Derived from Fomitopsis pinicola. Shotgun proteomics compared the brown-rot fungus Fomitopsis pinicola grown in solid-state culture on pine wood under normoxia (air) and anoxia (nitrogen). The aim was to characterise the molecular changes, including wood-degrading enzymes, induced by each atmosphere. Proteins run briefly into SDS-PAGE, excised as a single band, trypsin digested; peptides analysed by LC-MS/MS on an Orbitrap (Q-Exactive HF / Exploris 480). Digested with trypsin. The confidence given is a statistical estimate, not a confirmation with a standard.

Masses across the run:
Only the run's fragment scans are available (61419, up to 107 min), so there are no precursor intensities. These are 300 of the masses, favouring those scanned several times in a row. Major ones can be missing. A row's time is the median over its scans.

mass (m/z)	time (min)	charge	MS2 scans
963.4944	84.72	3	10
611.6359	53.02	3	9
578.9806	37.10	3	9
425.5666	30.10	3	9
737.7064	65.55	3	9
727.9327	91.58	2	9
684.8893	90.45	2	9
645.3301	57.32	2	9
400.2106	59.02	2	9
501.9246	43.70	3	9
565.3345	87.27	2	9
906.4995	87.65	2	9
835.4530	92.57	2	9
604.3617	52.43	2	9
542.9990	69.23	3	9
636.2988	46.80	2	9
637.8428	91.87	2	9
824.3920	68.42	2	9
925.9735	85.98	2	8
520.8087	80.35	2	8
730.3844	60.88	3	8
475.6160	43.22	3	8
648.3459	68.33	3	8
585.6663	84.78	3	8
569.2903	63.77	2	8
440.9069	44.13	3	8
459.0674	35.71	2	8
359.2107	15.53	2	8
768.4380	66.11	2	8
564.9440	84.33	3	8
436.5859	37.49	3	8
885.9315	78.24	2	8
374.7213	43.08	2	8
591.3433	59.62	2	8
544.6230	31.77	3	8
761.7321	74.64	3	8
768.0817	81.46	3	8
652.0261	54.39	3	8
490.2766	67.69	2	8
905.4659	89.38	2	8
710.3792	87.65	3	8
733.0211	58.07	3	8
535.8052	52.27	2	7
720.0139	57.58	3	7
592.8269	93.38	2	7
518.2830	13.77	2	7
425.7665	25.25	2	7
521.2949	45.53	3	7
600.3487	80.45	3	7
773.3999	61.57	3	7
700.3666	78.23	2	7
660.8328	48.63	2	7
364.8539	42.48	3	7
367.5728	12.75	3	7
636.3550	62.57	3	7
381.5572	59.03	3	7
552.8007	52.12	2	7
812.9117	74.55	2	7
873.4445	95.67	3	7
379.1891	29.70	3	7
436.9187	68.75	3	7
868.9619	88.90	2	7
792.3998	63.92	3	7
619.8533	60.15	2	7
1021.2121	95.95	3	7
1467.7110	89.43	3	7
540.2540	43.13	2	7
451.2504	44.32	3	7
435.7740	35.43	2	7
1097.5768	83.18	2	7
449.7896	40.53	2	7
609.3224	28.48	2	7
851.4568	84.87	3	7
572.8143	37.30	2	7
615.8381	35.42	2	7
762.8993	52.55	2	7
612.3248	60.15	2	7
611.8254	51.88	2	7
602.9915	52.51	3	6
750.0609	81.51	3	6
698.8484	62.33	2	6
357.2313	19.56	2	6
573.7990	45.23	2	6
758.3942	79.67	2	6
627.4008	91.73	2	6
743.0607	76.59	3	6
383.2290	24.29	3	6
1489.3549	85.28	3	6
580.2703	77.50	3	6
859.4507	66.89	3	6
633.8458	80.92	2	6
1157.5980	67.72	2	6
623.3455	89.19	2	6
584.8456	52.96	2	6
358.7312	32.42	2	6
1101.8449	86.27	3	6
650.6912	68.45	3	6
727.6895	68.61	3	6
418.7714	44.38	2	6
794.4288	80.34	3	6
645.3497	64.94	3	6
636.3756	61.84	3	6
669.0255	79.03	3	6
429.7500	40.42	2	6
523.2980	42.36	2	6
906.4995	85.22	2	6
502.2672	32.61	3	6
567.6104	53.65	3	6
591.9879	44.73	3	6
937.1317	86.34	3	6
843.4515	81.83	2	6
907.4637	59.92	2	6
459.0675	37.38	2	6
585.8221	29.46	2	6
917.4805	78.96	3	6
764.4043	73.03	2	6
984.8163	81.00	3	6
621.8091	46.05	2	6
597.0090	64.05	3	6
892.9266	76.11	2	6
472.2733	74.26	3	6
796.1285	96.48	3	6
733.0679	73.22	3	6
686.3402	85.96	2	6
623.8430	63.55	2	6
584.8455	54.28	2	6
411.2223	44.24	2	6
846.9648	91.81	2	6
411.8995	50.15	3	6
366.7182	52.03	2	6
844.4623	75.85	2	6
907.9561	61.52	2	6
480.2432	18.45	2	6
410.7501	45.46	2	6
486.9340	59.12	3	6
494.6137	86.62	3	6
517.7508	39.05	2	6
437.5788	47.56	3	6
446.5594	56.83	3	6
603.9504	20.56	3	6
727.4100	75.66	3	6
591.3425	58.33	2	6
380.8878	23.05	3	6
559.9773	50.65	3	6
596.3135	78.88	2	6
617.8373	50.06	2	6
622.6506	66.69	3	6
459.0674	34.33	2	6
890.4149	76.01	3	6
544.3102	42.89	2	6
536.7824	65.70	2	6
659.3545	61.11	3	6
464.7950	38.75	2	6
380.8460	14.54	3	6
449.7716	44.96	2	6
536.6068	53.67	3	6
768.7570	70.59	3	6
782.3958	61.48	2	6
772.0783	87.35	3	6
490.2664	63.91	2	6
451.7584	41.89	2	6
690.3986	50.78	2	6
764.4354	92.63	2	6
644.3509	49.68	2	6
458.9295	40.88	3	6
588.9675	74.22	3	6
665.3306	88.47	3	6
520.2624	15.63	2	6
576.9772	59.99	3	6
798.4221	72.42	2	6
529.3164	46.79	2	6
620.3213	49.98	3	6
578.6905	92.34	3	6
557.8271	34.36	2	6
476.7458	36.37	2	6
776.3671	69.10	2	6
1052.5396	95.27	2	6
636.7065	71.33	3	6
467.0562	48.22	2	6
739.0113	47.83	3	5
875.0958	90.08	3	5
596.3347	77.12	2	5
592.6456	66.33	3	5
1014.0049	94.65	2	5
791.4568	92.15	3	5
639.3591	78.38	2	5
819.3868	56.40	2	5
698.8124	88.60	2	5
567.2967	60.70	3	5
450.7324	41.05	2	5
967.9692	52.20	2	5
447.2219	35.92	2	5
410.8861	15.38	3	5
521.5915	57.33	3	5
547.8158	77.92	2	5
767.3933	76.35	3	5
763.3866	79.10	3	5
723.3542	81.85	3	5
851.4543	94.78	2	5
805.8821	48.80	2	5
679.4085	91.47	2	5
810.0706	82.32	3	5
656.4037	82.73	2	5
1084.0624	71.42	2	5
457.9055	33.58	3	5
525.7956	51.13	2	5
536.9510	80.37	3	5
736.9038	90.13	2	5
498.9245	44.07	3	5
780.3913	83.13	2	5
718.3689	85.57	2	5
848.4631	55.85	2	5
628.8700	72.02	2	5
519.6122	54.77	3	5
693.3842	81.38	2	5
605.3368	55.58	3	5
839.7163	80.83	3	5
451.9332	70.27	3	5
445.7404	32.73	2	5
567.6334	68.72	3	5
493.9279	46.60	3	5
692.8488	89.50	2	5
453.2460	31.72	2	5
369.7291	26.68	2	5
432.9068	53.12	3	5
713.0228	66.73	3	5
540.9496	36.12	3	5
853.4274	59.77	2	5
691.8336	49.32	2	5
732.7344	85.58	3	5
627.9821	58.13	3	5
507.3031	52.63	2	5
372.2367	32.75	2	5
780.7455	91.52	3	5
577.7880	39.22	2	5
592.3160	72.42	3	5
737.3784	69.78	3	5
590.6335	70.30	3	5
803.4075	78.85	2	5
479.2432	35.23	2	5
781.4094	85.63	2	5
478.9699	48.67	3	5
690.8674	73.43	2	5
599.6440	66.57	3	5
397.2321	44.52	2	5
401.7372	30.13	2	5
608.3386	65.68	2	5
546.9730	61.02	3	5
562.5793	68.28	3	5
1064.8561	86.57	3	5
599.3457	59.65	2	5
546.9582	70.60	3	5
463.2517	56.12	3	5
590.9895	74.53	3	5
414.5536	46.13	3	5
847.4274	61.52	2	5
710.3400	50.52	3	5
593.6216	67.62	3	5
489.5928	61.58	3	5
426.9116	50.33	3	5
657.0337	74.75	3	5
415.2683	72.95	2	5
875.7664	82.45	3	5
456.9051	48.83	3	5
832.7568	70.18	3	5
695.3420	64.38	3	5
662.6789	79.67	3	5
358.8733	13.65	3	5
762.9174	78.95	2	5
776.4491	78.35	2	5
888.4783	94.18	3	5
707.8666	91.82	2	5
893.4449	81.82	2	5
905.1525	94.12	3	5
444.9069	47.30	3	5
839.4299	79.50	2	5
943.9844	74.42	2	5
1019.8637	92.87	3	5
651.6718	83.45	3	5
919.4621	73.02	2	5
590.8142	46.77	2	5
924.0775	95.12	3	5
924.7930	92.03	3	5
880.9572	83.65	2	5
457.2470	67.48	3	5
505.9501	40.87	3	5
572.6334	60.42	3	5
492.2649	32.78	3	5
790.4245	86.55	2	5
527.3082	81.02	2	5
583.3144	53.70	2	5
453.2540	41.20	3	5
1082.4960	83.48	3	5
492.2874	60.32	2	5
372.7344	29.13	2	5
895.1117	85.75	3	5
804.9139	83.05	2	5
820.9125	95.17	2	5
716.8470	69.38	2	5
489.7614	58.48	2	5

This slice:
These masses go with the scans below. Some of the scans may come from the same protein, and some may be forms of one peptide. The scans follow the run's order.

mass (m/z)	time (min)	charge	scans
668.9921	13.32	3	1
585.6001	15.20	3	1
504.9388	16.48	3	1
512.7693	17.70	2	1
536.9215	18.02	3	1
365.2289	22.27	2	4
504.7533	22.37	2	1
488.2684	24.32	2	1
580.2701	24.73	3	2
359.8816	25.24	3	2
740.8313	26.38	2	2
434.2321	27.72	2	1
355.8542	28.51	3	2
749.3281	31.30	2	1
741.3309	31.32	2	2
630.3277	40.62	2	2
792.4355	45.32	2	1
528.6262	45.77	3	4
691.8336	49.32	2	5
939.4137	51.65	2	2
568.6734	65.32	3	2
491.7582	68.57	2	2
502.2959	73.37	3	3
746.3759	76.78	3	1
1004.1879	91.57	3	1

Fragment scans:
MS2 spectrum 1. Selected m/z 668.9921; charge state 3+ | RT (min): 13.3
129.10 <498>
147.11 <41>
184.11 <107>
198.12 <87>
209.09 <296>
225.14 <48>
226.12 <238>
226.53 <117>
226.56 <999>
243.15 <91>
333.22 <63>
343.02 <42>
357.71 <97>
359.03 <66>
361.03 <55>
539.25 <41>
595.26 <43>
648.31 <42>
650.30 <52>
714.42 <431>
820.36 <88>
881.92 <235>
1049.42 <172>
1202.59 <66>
Top hit: NKPGKDYSGDNDPGVQSVK (confidence 60%); or something unlisted (confidence 40%)
From: Transaldolase (FOMPIDRAFT_1025945, S8F8Q4, Fomitopsis schrenkii), if the peptide is right
Peak identities:
  147.11 y1
  333.22 y3
  714.42 y7
  357.71 y7(2+)
  881.92 y17(2+)
  243.15 b2
  129.10 y1-H2O
  225.14 b2-H2O
  226.12 b2-NH3

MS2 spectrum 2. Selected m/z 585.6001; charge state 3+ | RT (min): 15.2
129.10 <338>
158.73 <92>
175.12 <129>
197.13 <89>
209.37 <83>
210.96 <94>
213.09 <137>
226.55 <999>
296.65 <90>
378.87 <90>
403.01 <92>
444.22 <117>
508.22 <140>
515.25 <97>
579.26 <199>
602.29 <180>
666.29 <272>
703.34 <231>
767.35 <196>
Top hit: EKGSDIETQTSAAM[Oxidation]DR (confidence 90%)
From: Transaldolase (FOMPIDRAFT_1025945, S8F8Q4, Fomitopsis schrenkii)
Peak identities:
  175.12 y1
  508.22 y4
  579.26 y5
  666.29 y6
  444.22 y4-CH4SO
  602.29 y6-CH4SO
  703.34 y7-CH4SO

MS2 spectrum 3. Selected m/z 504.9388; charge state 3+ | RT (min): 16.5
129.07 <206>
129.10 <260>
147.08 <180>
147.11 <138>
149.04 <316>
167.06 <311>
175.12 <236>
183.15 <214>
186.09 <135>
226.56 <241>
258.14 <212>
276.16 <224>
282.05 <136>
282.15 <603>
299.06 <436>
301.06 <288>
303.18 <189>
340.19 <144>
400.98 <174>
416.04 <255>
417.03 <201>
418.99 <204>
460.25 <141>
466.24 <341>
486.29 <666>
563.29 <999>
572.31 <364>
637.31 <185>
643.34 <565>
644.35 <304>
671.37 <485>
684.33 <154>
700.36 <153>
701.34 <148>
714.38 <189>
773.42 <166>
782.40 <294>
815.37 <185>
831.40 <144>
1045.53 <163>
Top hit: KLDSGAAAQGQPIEK (confidence 99%)
From: Transaldolase (FOMPIDRAFT_1025945, S8F8Q4, Fomitopsis schrenkii)
Peak identities:
  147.11 y1
  276.16 y2
  486.29 y4
  671.37 y6
  572.31 b6
  643.34 b7
  714.38 b8
  129.10 y1-H2O
  258.14 y2-H2O
  782.40 y7-NH3
  340.19 b3-NH3
Likely interfering peptide: SSTGHTIMHPYGAR, 3+, precursor 505.58. Ions: y1 175.12, y3 303.18, y4 466.24, y5 563.29, b7 684.33, y6 700.36, b8 815.37, y9 1045.53

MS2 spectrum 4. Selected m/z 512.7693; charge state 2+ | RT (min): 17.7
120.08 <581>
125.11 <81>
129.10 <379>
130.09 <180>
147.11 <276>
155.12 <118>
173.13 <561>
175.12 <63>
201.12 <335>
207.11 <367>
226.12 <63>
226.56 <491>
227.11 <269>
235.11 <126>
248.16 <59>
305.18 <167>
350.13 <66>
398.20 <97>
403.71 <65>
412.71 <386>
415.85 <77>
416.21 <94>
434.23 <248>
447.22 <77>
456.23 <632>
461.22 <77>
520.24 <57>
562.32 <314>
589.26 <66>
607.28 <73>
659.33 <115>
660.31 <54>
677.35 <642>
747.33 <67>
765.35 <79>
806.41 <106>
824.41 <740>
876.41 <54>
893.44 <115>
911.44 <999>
Top hit: LSFDKEGTK (confidence 99%)
From: Transaldolase (FOMPIDRAFT_1025945, S8F8Q4, Fomitopsis schrenkii)
Peak identities:
  147.11 y1
  248.16 y2
  305.18 y3
  434.23 y4
  562.32 y5
  677.35 y6
  824.41 y7
  412.71 y7(2+)
  911.44 y8
  456.23 y8(2+)
  201.12 b2
  129.10 y1-H2O
  130.09 y1-NH3
  416.21 y4-H2O
  659.33 y6-H2O
  806.41 y7-H2O
  403.71 y7-H2O(2+)
  893.44 y8-H2O
  447.22 y8-H2O(2+)
  173.13 a2
  207.11 int SF-CO
  235.11 int SF
  350.13 int SFD
  520.24 int FDKE
  120.08 immonium F

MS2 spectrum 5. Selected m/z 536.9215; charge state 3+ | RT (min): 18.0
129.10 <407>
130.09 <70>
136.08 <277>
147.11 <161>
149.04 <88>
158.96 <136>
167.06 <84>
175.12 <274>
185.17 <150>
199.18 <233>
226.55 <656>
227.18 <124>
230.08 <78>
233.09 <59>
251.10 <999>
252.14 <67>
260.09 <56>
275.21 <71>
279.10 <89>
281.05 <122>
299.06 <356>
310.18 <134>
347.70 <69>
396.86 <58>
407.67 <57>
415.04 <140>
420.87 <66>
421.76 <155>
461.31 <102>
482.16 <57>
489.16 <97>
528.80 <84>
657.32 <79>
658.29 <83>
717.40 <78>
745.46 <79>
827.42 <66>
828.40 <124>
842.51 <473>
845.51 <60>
Top hit: DYSGDNDPGVQSVKK (confidence 90%)
From: Transaldolase (FOMPIDRAFT_1025945, S8F8Q4, Fomitopsis schrenkii)
Peak identities:
  147.11 y1
  275.21 y2
  461.31 y4
  745.46 y7
  842.51 y8
  421.76 y8(2+)
  279.10 b2
  129.10 y1-H2O
  130.09 y1-NH3
  657.32 y13-NH3(2+)
  251.10 a2
  260.09 int SGD
  136.08 immonium Y

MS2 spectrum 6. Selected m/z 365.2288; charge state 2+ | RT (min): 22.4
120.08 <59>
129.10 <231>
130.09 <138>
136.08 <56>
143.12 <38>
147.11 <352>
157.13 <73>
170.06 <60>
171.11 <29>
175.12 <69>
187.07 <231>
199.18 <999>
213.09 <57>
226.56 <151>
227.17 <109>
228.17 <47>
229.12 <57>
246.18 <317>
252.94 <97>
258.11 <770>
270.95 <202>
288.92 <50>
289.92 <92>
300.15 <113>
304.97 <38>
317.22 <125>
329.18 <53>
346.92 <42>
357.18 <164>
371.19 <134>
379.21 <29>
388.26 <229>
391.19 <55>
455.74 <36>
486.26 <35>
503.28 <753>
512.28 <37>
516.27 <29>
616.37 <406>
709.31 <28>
Top hit: LIDAAVK (confidence 95%)
From: Transaldolase (FOMPIDRAFT_1025945, S8F8Q4, Fomitopsis schrenkii)
Peak identities:
  147.11 y1
  246.18 y2
  317.22 y3
  388.26 y4
  503.28 y5
  616.37 y6
  227.17 b2
  129.10 y1-H2O
  130.09 y1-NH3
  228.17 y2-H2O
  199.18 a2
  143.12 int AV-CO
  171.11 int AV
  187.07 int DA
  229.12 int ID
  258.11 int DAA
  300.15 int IDA
  357.18 int DAAV
  371.19 int IDAA

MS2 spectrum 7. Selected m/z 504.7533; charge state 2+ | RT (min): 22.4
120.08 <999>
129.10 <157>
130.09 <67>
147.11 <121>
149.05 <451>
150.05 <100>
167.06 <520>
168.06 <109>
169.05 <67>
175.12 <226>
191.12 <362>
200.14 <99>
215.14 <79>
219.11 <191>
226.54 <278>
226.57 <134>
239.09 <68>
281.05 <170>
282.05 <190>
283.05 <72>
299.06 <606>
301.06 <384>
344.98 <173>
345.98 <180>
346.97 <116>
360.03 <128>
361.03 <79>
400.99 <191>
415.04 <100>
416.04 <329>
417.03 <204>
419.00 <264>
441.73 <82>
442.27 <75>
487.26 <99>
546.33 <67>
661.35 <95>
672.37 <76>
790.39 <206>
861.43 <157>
Top hit: FAEDGQTLK (confidence 99%)
From: Transaldolase (FOMPIDRAFT_1025945, S8F8Q4, Fomitopsis schrenkii)
Peak identities:
  147.11 y1
  546.33 y5
  661.35 y6
  790.39 y7
  861.43 y8
  219.11 b2
  129.10 y1-H2O
  130.09 y1-NH3
  191.12 a2
  120.08 immonium F

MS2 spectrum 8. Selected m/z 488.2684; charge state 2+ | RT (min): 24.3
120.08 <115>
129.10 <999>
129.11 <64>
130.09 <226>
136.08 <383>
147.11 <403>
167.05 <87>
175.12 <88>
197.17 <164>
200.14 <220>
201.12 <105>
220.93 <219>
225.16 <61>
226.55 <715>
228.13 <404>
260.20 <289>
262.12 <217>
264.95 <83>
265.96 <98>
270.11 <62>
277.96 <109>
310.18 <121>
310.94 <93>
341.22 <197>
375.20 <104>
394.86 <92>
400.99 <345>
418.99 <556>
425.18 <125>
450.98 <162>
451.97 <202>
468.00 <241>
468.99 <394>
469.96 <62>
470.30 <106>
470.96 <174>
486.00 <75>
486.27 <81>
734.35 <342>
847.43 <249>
Top hit: KIFNYYK (confidence 85%); or something unlisted (confidence 15%)
From: Transaldolase (FOMPIDRAFT_1025945, S8F8Q4, Fomitopsis schrenkii)
Peak identities:
  147.11 y1
  310.18 y2
  734.35 y5
  847.43 y6
  129.10 y1-H2O
  130.09 y1-NH3
  225.16 b2-NH3
  486.27 b4-NH3
  375.20 int IFN
  425.18 int FNY
  120.08 immonium F
  136.08 immonium Y

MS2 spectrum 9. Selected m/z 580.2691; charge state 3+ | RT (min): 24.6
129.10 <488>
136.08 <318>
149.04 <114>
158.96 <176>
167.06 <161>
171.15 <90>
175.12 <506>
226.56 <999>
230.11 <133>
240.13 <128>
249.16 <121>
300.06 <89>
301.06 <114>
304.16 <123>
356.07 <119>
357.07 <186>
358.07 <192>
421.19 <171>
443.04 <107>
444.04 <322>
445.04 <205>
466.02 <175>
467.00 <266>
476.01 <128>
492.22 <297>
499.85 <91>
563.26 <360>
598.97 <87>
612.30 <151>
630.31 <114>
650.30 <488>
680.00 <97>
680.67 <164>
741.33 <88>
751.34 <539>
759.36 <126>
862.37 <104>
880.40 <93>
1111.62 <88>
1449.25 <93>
Against scan 2, this peptide measures about 15.99 Da lighter. The peaks in common include that scan's y1. Moved by the same mass: scan 2's y4 to 492.22, y5 to 563.26, y6 to 650.30.
Top hit: EKGSDIETQTSAAMDR (confidence 99%)
From: Transaldolase (FOMPIDRAFT_1025945, S8F8Q4, Fomitopsis schrenkii)
Peak identities:
  175.12 y1
  421.19 y3
  492.22 y4
  563.26 y5
  650.30 y6
  751.34 y7
  741.33 y14(2+)
  630.31 b6
  759.36 b7
  862.37 y8-NH3
  240.13 b2-H2O
  612.30 b6-H2O
  230.11 int SAA

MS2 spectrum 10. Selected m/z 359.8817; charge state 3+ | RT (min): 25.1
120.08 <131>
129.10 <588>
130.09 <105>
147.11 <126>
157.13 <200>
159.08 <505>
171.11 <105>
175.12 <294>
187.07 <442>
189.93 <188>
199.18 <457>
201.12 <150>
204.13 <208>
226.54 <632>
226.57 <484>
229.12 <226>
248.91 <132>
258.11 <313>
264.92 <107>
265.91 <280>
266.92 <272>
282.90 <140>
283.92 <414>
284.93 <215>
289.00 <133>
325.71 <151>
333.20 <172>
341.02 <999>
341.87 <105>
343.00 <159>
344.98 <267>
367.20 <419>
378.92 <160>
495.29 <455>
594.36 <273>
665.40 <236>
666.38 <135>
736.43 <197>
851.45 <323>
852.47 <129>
Against scan 6, this peptide measures about 348.18 Da heavier. The peaks in common include scan 6's y1. Moved by the same mass: that scan's y2 to 594.36 (y5 here), y3 to 665.40 (y6 here), y4 to 736.43 (y7 here), y5 to 851.45 (y8 here).
Top hit: LIDAAVKYGK (confidence 99%)
From: Transaldolase (FOMPIDRAFT_1025945, S8F8Q4, Fomitopsis schrenkii)
Peak identities:
  147.11 y1
  204.13 y2
  367.20 y3
  495.29 y4
  594.36 y5
  665.40 y6
  333.20 y6(2+)
  736.43 y7
  851.45 y8
  129.10 y1-H2O
  130.09 y1-NH3
  199.18 a2
  258.11 int DAA

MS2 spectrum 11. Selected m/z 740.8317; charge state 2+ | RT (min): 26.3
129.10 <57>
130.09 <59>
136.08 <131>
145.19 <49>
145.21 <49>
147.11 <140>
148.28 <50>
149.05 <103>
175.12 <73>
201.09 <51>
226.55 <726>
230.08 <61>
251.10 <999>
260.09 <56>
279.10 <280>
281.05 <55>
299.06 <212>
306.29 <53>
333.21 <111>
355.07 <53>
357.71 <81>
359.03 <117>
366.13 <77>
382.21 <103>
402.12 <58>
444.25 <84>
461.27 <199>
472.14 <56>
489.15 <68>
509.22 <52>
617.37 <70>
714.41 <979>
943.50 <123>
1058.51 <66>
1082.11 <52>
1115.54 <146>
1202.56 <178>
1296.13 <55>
Against scan 5, the neutral mass is about 128.09 Da lighter. The peaks in common include that scan's b2 and y1. Shifted by that mass, divided by the ion's charge: that scan's y4 to 333.21 (y3 here), y7 to 617.37 (y6 here), y8 to 714.41 (y7 here), y8(2+) to 357.71 (y7(2+) here).
Top hit: DYSGDNDPGVQSVK (confidence 99%)
From: Transaldolase (FOMPIDRAFT_1025945, S8F8Q4, Fomitopsis schrenkii)
Peak identities:
  147.11 y1
  333.21 y3
  461.27 y4
  617.37 y6
  714.41 y7
  357.71 y7(2+)
  943.50 y9
  1058.51 y10
  1115.54 y11
  1202.56 y12
  279.10 b2
  366.13 b3
  129.10 y1-H2O
  130.09 y1-NH3
  444.25 y4-NH3
  251.10 a2
  230.08 int DN
  260.09 int SGD
  382.21 int PGVQ
  402.12 int GDND
  136.08 immonium Y

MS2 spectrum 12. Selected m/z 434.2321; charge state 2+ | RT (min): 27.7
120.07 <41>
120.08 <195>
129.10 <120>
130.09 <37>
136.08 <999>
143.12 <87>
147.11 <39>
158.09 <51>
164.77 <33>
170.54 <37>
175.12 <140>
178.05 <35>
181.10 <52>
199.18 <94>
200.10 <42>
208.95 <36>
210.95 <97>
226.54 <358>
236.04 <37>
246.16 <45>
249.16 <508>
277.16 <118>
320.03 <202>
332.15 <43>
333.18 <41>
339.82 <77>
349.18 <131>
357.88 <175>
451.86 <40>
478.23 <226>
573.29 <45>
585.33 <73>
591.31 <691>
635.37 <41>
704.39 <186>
Top hit: YLLESSR (confidence 90%)
From: Glutathione synthetase (FOMPIDRAFT_1062658, S8F109, Fomitopsis schrenkii)
Peak identities:
  175.12 y1
  349.18 y3
  478.23 y4
  591.31 y5
  704.39 y6
  277.16 b2
  158.09 y1-NH3
  332.15 y3-NH3
  249.16 a2
  136.08 immonium Y

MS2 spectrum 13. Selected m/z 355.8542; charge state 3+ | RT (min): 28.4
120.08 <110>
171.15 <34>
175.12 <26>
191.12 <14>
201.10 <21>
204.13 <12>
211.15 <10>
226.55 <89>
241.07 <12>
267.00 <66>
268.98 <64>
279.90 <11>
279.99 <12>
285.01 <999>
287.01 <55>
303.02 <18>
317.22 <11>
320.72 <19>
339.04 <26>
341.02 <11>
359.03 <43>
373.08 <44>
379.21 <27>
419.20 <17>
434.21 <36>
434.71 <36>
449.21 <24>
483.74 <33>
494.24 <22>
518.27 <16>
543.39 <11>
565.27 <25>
Top hit: no peptide assigned

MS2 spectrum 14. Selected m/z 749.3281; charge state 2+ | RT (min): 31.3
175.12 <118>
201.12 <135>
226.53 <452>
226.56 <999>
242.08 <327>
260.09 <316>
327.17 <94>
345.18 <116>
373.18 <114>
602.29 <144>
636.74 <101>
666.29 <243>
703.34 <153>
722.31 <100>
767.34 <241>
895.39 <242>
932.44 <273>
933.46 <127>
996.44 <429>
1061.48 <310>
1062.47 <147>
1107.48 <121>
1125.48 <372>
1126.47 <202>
Top hit: GSDIETQTSAAM[Oxidation]DR (confidence 99%)
From: Transaldolase (FOMPIDRAFT_1025945, S8F8Q4, Fomitopsis schrenkii)
Peak identities:
  175.12 y1
  666.29 y6
  767.34 y7
  895.39 y8
  996.44 y9
  1125.48 y10
  260.09 b3
  373.18 b4
  1061.48 b11
  602.29 y6-CH4SO
  703.34 y7-CH4SO
  932.44 y9-CH4SO
  1107.48 y10-H2O
  242.08 b3-H2O
  345.18 a4

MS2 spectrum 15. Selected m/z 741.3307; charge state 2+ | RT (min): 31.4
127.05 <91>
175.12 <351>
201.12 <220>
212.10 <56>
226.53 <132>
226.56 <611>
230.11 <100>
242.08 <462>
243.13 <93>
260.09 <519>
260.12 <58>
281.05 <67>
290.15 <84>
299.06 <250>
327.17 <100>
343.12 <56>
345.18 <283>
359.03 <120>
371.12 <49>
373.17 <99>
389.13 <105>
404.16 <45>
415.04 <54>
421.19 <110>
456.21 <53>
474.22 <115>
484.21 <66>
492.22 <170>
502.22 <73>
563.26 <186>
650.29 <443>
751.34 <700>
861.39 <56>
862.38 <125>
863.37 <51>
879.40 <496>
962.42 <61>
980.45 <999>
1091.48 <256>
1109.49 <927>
Relative to scan 14, this peptide measures about 15.99 Da lighter. Shared peaks include scan 14's b3, b4 and y1. Shifted by that mass: scan 14's y6 to 650.29, y7 to 751.34, y8 to 879.40, y9 to 980.45, y10 to 1109.49.
Top hit: GSDIETQTSAAMDR (confidence 99%)
From: Transaldolase (FOMPIDRAFT_1025945, S8F8Q4, Fomitopsis schrenkii)
Peak identities:
  175.12 y1
  290.15 y2
  421.19 y3
  492.22 y4
  563.26 y5
  650.29 y6
  751.34 y7
  879.40 y8
  980.45 y9
  1109.49 y10
  260.09 b3
  373.17 b4
  502.22 b5
  404.16 y3-NH3
  861.39 y8-H2O
  862.38 y8-NH3
  1091.48 y10-H2O
  127.05 b2-H2O
  242.08 b3-H2O
  484.21 b5-H2O
  345.18 a4
  474.22 a5
  212.10 int TQ-H2O
  230.11 int TQ
  243.13 int IE

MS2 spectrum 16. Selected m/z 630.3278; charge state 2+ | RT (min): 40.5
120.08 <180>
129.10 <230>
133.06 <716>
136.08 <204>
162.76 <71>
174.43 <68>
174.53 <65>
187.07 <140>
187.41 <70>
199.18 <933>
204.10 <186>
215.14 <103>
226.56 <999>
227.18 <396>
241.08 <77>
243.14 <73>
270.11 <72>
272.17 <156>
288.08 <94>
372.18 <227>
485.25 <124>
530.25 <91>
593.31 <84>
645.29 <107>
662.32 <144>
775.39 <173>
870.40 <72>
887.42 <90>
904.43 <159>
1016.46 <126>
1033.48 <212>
Top hit: LLEELKNDTAN (confidence 99%)
From: Transaldolase (FOMPIDRAFT_1025945, S8F8Q4, Fomitopsis schrenkii)
Peak identities:
  133.06 y1
  204.10 y2
  662.32 y6
  775.39 y7
  904.43 y8
  1033.48 y9
  227.18 b2
  485.25 b4
  187.07 y2-NH3
  645.29 y6-NH3
  887.42 y8-NH3
  1016.46 y9-NH3
  199.18 a2
  215.14 int LE-CO
  243.14 int LE
  372.18 int LEE

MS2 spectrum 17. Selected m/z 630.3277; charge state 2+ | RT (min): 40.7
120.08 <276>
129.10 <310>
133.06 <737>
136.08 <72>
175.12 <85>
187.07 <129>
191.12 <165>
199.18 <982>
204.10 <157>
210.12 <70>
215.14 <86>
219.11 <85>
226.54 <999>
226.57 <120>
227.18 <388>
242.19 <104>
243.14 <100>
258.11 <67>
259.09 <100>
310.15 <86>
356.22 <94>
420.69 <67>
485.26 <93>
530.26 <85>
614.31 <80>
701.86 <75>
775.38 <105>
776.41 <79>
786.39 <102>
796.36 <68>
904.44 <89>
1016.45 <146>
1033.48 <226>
Same precursor as scan 16 and at about the same time. Shared peaks include that scan's b2, b4, y1, y2, y7, y8 and y9.
Top hit: LLEELKNDTAN (confidence 99%)
From: Transaldolase (FOMPIDRAFT_1025945, S8F8Q4, Fomitopsis schrenkii)
Peak identities:
  133.06 y1
  204.10 y2
  775.38 y7
  904.44 y8
  1033.48 y9
  227.18 b2
  356.22 b3
  485.26 b4
  187.07 y2-NH3
  1016.45 y9-NH3
  199.18 a2
  215.14 int LE-CO
  242.19 int LK
  243.14 int LE
  259.09 int EE

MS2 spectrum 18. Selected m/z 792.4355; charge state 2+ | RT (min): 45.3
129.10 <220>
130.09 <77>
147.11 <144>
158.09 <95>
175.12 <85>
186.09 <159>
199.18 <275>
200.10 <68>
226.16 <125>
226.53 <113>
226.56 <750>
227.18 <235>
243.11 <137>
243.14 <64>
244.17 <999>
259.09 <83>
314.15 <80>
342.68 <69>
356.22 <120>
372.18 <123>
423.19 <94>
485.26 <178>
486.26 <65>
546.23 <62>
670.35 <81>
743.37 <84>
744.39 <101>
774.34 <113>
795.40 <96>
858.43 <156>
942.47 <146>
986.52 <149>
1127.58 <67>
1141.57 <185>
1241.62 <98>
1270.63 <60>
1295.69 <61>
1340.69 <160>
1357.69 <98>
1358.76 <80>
Relative to scan 16, the neutral mass is about 324.22 Da heavier. The peaks in common include that scan's b2 and b4. Moved by the same mass: that scan's y6 to 986.52 (y9 here), y9 to 1357.69 (y12 here).
Top hit: LLEELKNDTANVPK (confidence 99%)
From: Transaldolase (FOMPIDRAFT_1025945, S8F8Q4, Fomitopsis schrenkii)
Peak identities:
  147.11 y1
  244.17 y2
  744.39 y7
  858.43 y8
  986.52 y9
  1357.69 y12
  227.18 b2
  356.22 b3
  485.26 b4
  1127.58 b10
  1241.62 b11
  1340.69 b12
  129.10 y1-H2O
  130.09 y1-NH3
  226.16 y2-H2O
  670.35 y12-H2O(2+)
  199.18 a2
  158.09 int AN-CO
  186.09 int AN
  259.09 int EE

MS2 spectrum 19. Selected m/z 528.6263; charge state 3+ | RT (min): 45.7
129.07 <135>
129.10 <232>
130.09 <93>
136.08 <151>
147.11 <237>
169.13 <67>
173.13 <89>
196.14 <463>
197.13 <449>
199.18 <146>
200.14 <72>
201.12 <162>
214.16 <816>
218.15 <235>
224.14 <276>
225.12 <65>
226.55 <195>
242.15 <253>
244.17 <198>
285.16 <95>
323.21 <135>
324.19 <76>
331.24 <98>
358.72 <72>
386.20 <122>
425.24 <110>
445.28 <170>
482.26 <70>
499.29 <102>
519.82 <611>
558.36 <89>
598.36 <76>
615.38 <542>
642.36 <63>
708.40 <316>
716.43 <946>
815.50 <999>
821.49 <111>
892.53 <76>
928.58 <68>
Top hit: LLEELKNDTANVPK (confidence 60%); or something unlisted (confidence 40%)
From: Transaldolase (FOMPIDRAFT_1025945, S8F8Q4, Fomitopsis schrenkii), if the peptide is right
Peak identities:
  147.11 y1
  244.17 y2
  129.10 y1-H2O
  130.09 y1-NH3
  199.18 a2
Likely interfering peptide: QIVTGLNIAK, 2+, precursor 528.82. Ions: y2 218.15, b2 242.15, y3 331.24, y4 445.28, b5 499.29, y5 558.36, y6 615.38, y7 716.43, y8 815.50, y9 928.58

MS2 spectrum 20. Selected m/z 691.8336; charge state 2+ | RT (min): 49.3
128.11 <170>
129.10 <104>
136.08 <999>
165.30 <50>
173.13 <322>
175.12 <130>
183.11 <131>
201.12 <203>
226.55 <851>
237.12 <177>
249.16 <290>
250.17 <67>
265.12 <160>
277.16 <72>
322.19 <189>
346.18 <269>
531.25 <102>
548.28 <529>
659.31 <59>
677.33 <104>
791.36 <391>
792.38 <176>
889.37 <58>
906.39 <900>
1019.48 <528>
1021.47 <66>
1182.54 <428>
Top hit: VTYIDNEPEFR (confidence 99%)
From: Transaldolase (FOMPIDRAFT_1025945, S8F8Q4, Fomitopsis schrenkii)
Peak identities:
  175.12 y1
  322.19 y2
  548.28 y4
  677.33 y5
  791.36 y6
  906.39 y7
  1019.48 y8
  1182.54 y9
  201.12 b2
  531.25 y4-NH3
  659.31 y5-H2O
  889.37 y7-NH3
  183.11 b2-H2O
  346.18 b3-H2O
  173.13 a2
  237.12 int TY-CO
  249.16 int YI-CO
  265.12 int TY
  277.16 int YI
  136.08 immonium Y

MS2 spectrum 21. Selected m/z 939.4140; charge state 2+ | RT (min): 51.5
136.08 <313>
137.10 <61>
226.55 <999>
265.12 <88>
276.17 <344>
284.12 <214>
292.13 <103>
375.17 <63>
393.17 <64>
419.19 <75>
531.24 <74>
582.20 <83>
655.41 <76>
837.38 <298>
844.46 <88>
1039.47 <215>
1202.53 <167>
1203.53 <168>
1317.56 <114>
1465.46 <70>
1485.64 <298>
Top hit: AGYTPADYTTPADYDTR (confidence 90%)
From: Glutathione synthetase (FOMPIDRAFT_1062658, S8F109, Fomitopsis schrenkii)
Peak identities:
  276.17 y2
  837.38 y7
  1039.47 y9
  1202.53 y10
  1317.56 y11
  1485.64 y13
  292.13 b3
  393.17 b4
  375.17 b4-H2O
  265.12 int YT
  284.12 int PAD
  419.19 int GYTP
  136.08 immonium Y
  1203.53 y10 iso1

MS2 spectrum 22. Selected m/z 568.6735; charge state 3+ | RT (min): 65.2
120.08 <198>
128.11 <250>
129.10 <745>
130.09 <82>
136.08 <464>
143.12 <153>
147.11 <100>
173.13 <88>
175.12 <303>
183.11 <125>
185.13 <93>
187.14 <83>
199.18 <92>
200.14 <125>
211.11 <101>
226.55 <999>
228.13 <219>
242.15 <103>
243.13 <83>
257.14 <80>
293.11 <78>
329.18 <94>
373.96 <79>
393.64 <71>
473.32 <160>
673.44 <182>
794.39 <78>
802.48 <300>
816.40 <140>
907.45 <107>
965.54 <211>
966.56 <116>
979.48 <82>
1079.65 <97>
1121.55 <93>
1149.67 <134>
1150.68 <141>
Top hit: AKELIALYESIGIKR (confidence 99%)
From: Transaldolase (DAEQUDRAFT_732303, A0A165LR29, Daedalea quercina)
Peak identities:
  175.12 y1
  473.32 y4
  673.44 y6
  802.48 y7
  965.54 y8
  1149.67 y10
  200.14 b2
  329.18 b3
  183.11 b2-NH3
  136.08 immonium Y
  1150.68 y10 iso1

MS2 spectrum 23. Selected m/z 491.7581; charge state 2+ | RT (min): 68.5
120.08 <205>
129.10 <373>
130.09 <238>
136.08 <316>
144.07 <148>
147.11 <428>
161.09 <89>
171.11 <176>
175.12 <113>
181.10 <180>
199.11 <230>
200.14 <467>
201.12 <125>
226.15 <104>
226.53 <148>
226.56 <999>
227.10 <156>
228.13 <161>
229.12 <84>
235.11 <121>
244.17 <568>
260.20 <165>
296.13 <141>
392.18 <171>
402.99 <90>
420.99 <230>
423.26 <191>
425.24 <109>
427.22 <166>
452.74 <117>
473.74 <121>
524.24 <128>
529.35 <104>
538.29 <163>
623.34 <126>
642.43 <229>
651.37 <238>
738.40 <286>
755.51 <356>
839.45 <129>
Top hit: [Acetyl]-TTSLDYLK (confidence 99%)
From: Transaldolase (FOMPIDRAFT_1025945, S8F8Q4, Fomitopsis schrenkii)
Peak identities:
  147.11 y1
  260.20 y2
  423.26 y3
  538.29 y4
  651.37 y5
  738.40 y6
  839.45 y7
  144.07 b1
  129.10 y1-H2O
  130.09 y1-NH3
  227.10 b2-H2O
  427.22 b4-H2O
  392.18 int LDY
  136.08 immonium Y

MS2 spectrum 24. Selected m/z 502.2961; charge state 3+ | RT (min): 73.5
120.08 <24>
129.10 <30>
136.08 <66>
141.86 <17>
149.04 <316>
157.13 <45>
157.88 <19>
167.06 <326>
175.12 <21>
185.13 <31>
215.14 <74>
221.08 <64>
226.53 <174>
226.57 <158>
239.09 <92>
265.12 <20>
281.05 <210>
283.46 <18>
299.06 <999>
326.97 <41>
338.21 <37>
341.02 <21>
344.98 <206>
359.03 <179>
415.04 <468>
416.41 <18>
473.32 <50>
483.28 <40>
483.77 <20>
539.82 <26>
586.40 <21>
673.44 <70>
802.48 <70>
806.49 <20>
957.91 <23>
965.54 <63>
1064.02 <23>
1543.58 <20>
Compared with scan 22, the neutral mass is about 199.13 Da lighter. Shared peaks include that scan's y1, y4, y6, y7 and y8.
Top hit: ELIALYESIGIKR (confidence 90%)
From: Transaldolase (DAEQUDRAFT_732303, A0A165LR29, Daedalea quercina)
Peak identities:
  175.12 y1
  473.32 y4
  586.40 y5
  673.44 y6
  802.48 y7
  965.54 y8
  483.28 y8(2+)
  539.82 y9(2+)
  338.21 b3-H2O
  215.14 a2
  136.08 immonium Y

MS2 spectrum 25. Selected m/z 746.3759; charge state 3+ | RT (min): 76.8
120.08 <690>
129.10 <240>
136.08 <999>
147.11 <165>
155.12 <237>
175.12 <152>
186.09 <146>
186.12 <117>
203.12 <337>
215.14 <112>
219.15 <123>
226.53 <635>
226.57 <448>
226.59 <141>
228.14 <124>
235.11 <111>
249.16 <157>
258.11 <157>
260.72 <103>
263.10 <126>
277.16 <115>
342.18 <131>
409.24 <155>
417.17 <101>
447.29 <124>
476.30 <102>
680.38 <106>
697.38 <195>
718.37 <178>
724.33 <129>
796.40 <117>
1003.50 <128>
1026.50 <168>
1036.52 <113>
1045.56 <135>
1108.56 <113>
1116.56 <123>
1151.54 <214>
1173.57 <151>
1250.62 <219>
Top hit: VMGEVEGVGKVDEFTGQLWR selected as M+1 (confidence 90%)
From: Glutathione synthetase (FOMPIDRAFT_1062658, S8F109, Fomitopsis schrenkii)
Peak identities:
  175.12 y1
  1036.52 y8
  1151.54 y9
  1250.62 y10
  718.37 y12(2+)
  1003.50 y18(2+)
  203.12 a2
  120.08 immonium F

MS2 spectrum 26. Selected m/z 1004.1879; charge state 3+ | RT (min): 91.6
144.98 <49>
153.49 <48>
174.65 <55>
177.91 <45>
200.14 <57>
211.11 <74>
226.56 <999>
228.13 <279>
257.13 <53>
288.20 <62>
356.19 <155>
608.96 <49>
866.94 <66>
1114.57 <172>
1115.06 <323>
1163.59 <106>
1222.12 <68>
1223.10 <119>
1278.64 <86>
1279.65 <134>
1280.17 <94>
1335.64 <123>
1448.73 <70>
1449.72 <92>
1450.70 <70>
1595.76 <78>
Top hit: VQQVLTNPGVLEHFLGDTSSSAEIAELR (confidence 90%)
From: Glutathione synthetase (FOMPIDRAFT_1062658, S8F109, Fomitopsis schrenkii)
Peak identities:
  288.20 y2
  1163.59 y11
  1278.64 y12
  1335.64 y13
  1448.73 y14
  1595.76 y15
  866.94 y16(2+)
  1114.57 y21(2+)
  1222.12 y23(2+)
  228.13 b2
  356.19 b3
  211.11 b2-NH3
  200.14 a2
  1279.65 y12 iso1

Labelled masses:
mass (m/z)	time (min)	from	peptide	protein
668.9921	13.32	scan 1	NKPGKDYSGDNDPGVQSVK (uncertain)	Transaldolase (S8F8Q4), if the peptide is right
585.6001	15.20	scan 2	EKGSDIETQTSAAM[Oxidation]DR	Transaldolase (S8F8Q4)
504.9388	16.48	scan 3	KLDSGAAAQGQPIEK	Transaldolase (S8F8Q4)
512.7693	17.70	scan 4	LSFDKEGTK	Transaldolase (S8F8Q4)
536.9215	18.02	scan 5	DYSGDNDPGVQSVKK	Transaldolase (S8F8Q4)
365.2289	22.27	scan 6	LIDAAVK	Transaldolase (S8F8Q4)
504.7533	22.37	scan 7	FAEDGQTLK	Transaldolase (S8F8Q4)
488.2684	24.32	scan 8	KIFNYYK	Transaldolase (S8F8Q4)
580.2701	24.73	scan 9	EKGSDIETQTSAAMDR	Transaldolase (S8F8Q4)
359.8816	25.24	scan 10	LIDAAVKYGK	Transaldolase (S8F8Q4)
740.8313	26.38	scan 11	DYSGDNDPGVQSVK	Transaldolase (S8F8Q4)
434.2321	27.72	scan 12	YLLESSR	Glutathione synthetase (S8F109)
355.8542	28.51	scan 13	unknown	-
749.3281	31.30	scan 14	GSDIETQTSAAM[Oxidation]DR	Transaldolase (S8F8Q4)
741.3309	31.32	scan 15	GSDIETQTSAAMDR	Transaldolase (S8F8Q4)
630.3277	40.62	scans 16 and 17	LLEELKNDTAN	Transaldolase (S8F8Q4)
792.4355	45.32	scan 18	LLEELKNDTANVPK	Transaldolase (S8F8Q4)
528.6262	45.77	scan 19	LLEELKNDTANVPK (uncertain)	Transaldolase (S8F8Q4), if the peptide is right
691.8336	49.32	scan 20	VTYIDNEPEFR	Transaldolase (S8F8Q4)
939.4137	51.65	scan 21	AGYTPADYTTPADYDTR	Glutathione synthetase (S8F109)
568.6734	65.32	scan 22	AKELIALYESIGIKR	Transaldolase (A0A165LR29)
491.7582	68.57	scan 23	[Acetyl]-TTSLDYLK	Transaldolase (S8F8Q4)
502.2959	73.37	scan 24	ELIALYESIGIKR	Transaldolase (A0A165LR29)
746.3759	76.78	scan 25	VMGEVEGVGKVDEFTGQLWR selected as M+1	Glutathione synthetase (S8F109)
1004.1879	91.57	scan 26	VQQVLTNPGVLEHFLGDTSSSAEIAELR	Glutathione synthetase (S8F109)

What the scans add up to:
- Scans 2, 3, 4, 5, 6, 7, 8, 9, 10, 11, 14, 15, 16, 17, 18, 20 and 23: 14 peptides of Transaldolase (FOMPIDRAFT_1025945, S8F8Q4, Fomitopsis schrenkii). These scans cover residues 2-9, 52-77, 102-110, 196-216, 250-289 and 309-317 of its 326 residues. Scans 1 and 19 may belong here too.
- Scans 12, 21, 25 and 26: 4 peptides of Glutathione synthetase (FOMPIDRAFT_1062658, S8F109, Fomitopsis schrenkii). These scans cover residues 94-113, 295-318 and 335-362 of its 506 residues.
- Scans 22 and 24: 2 peptides of Transaldolase (DAEQUDRAFT_732303, A0A165LR29, Daedalea quercina). These scans cover residues 113-127 of its 326 residues.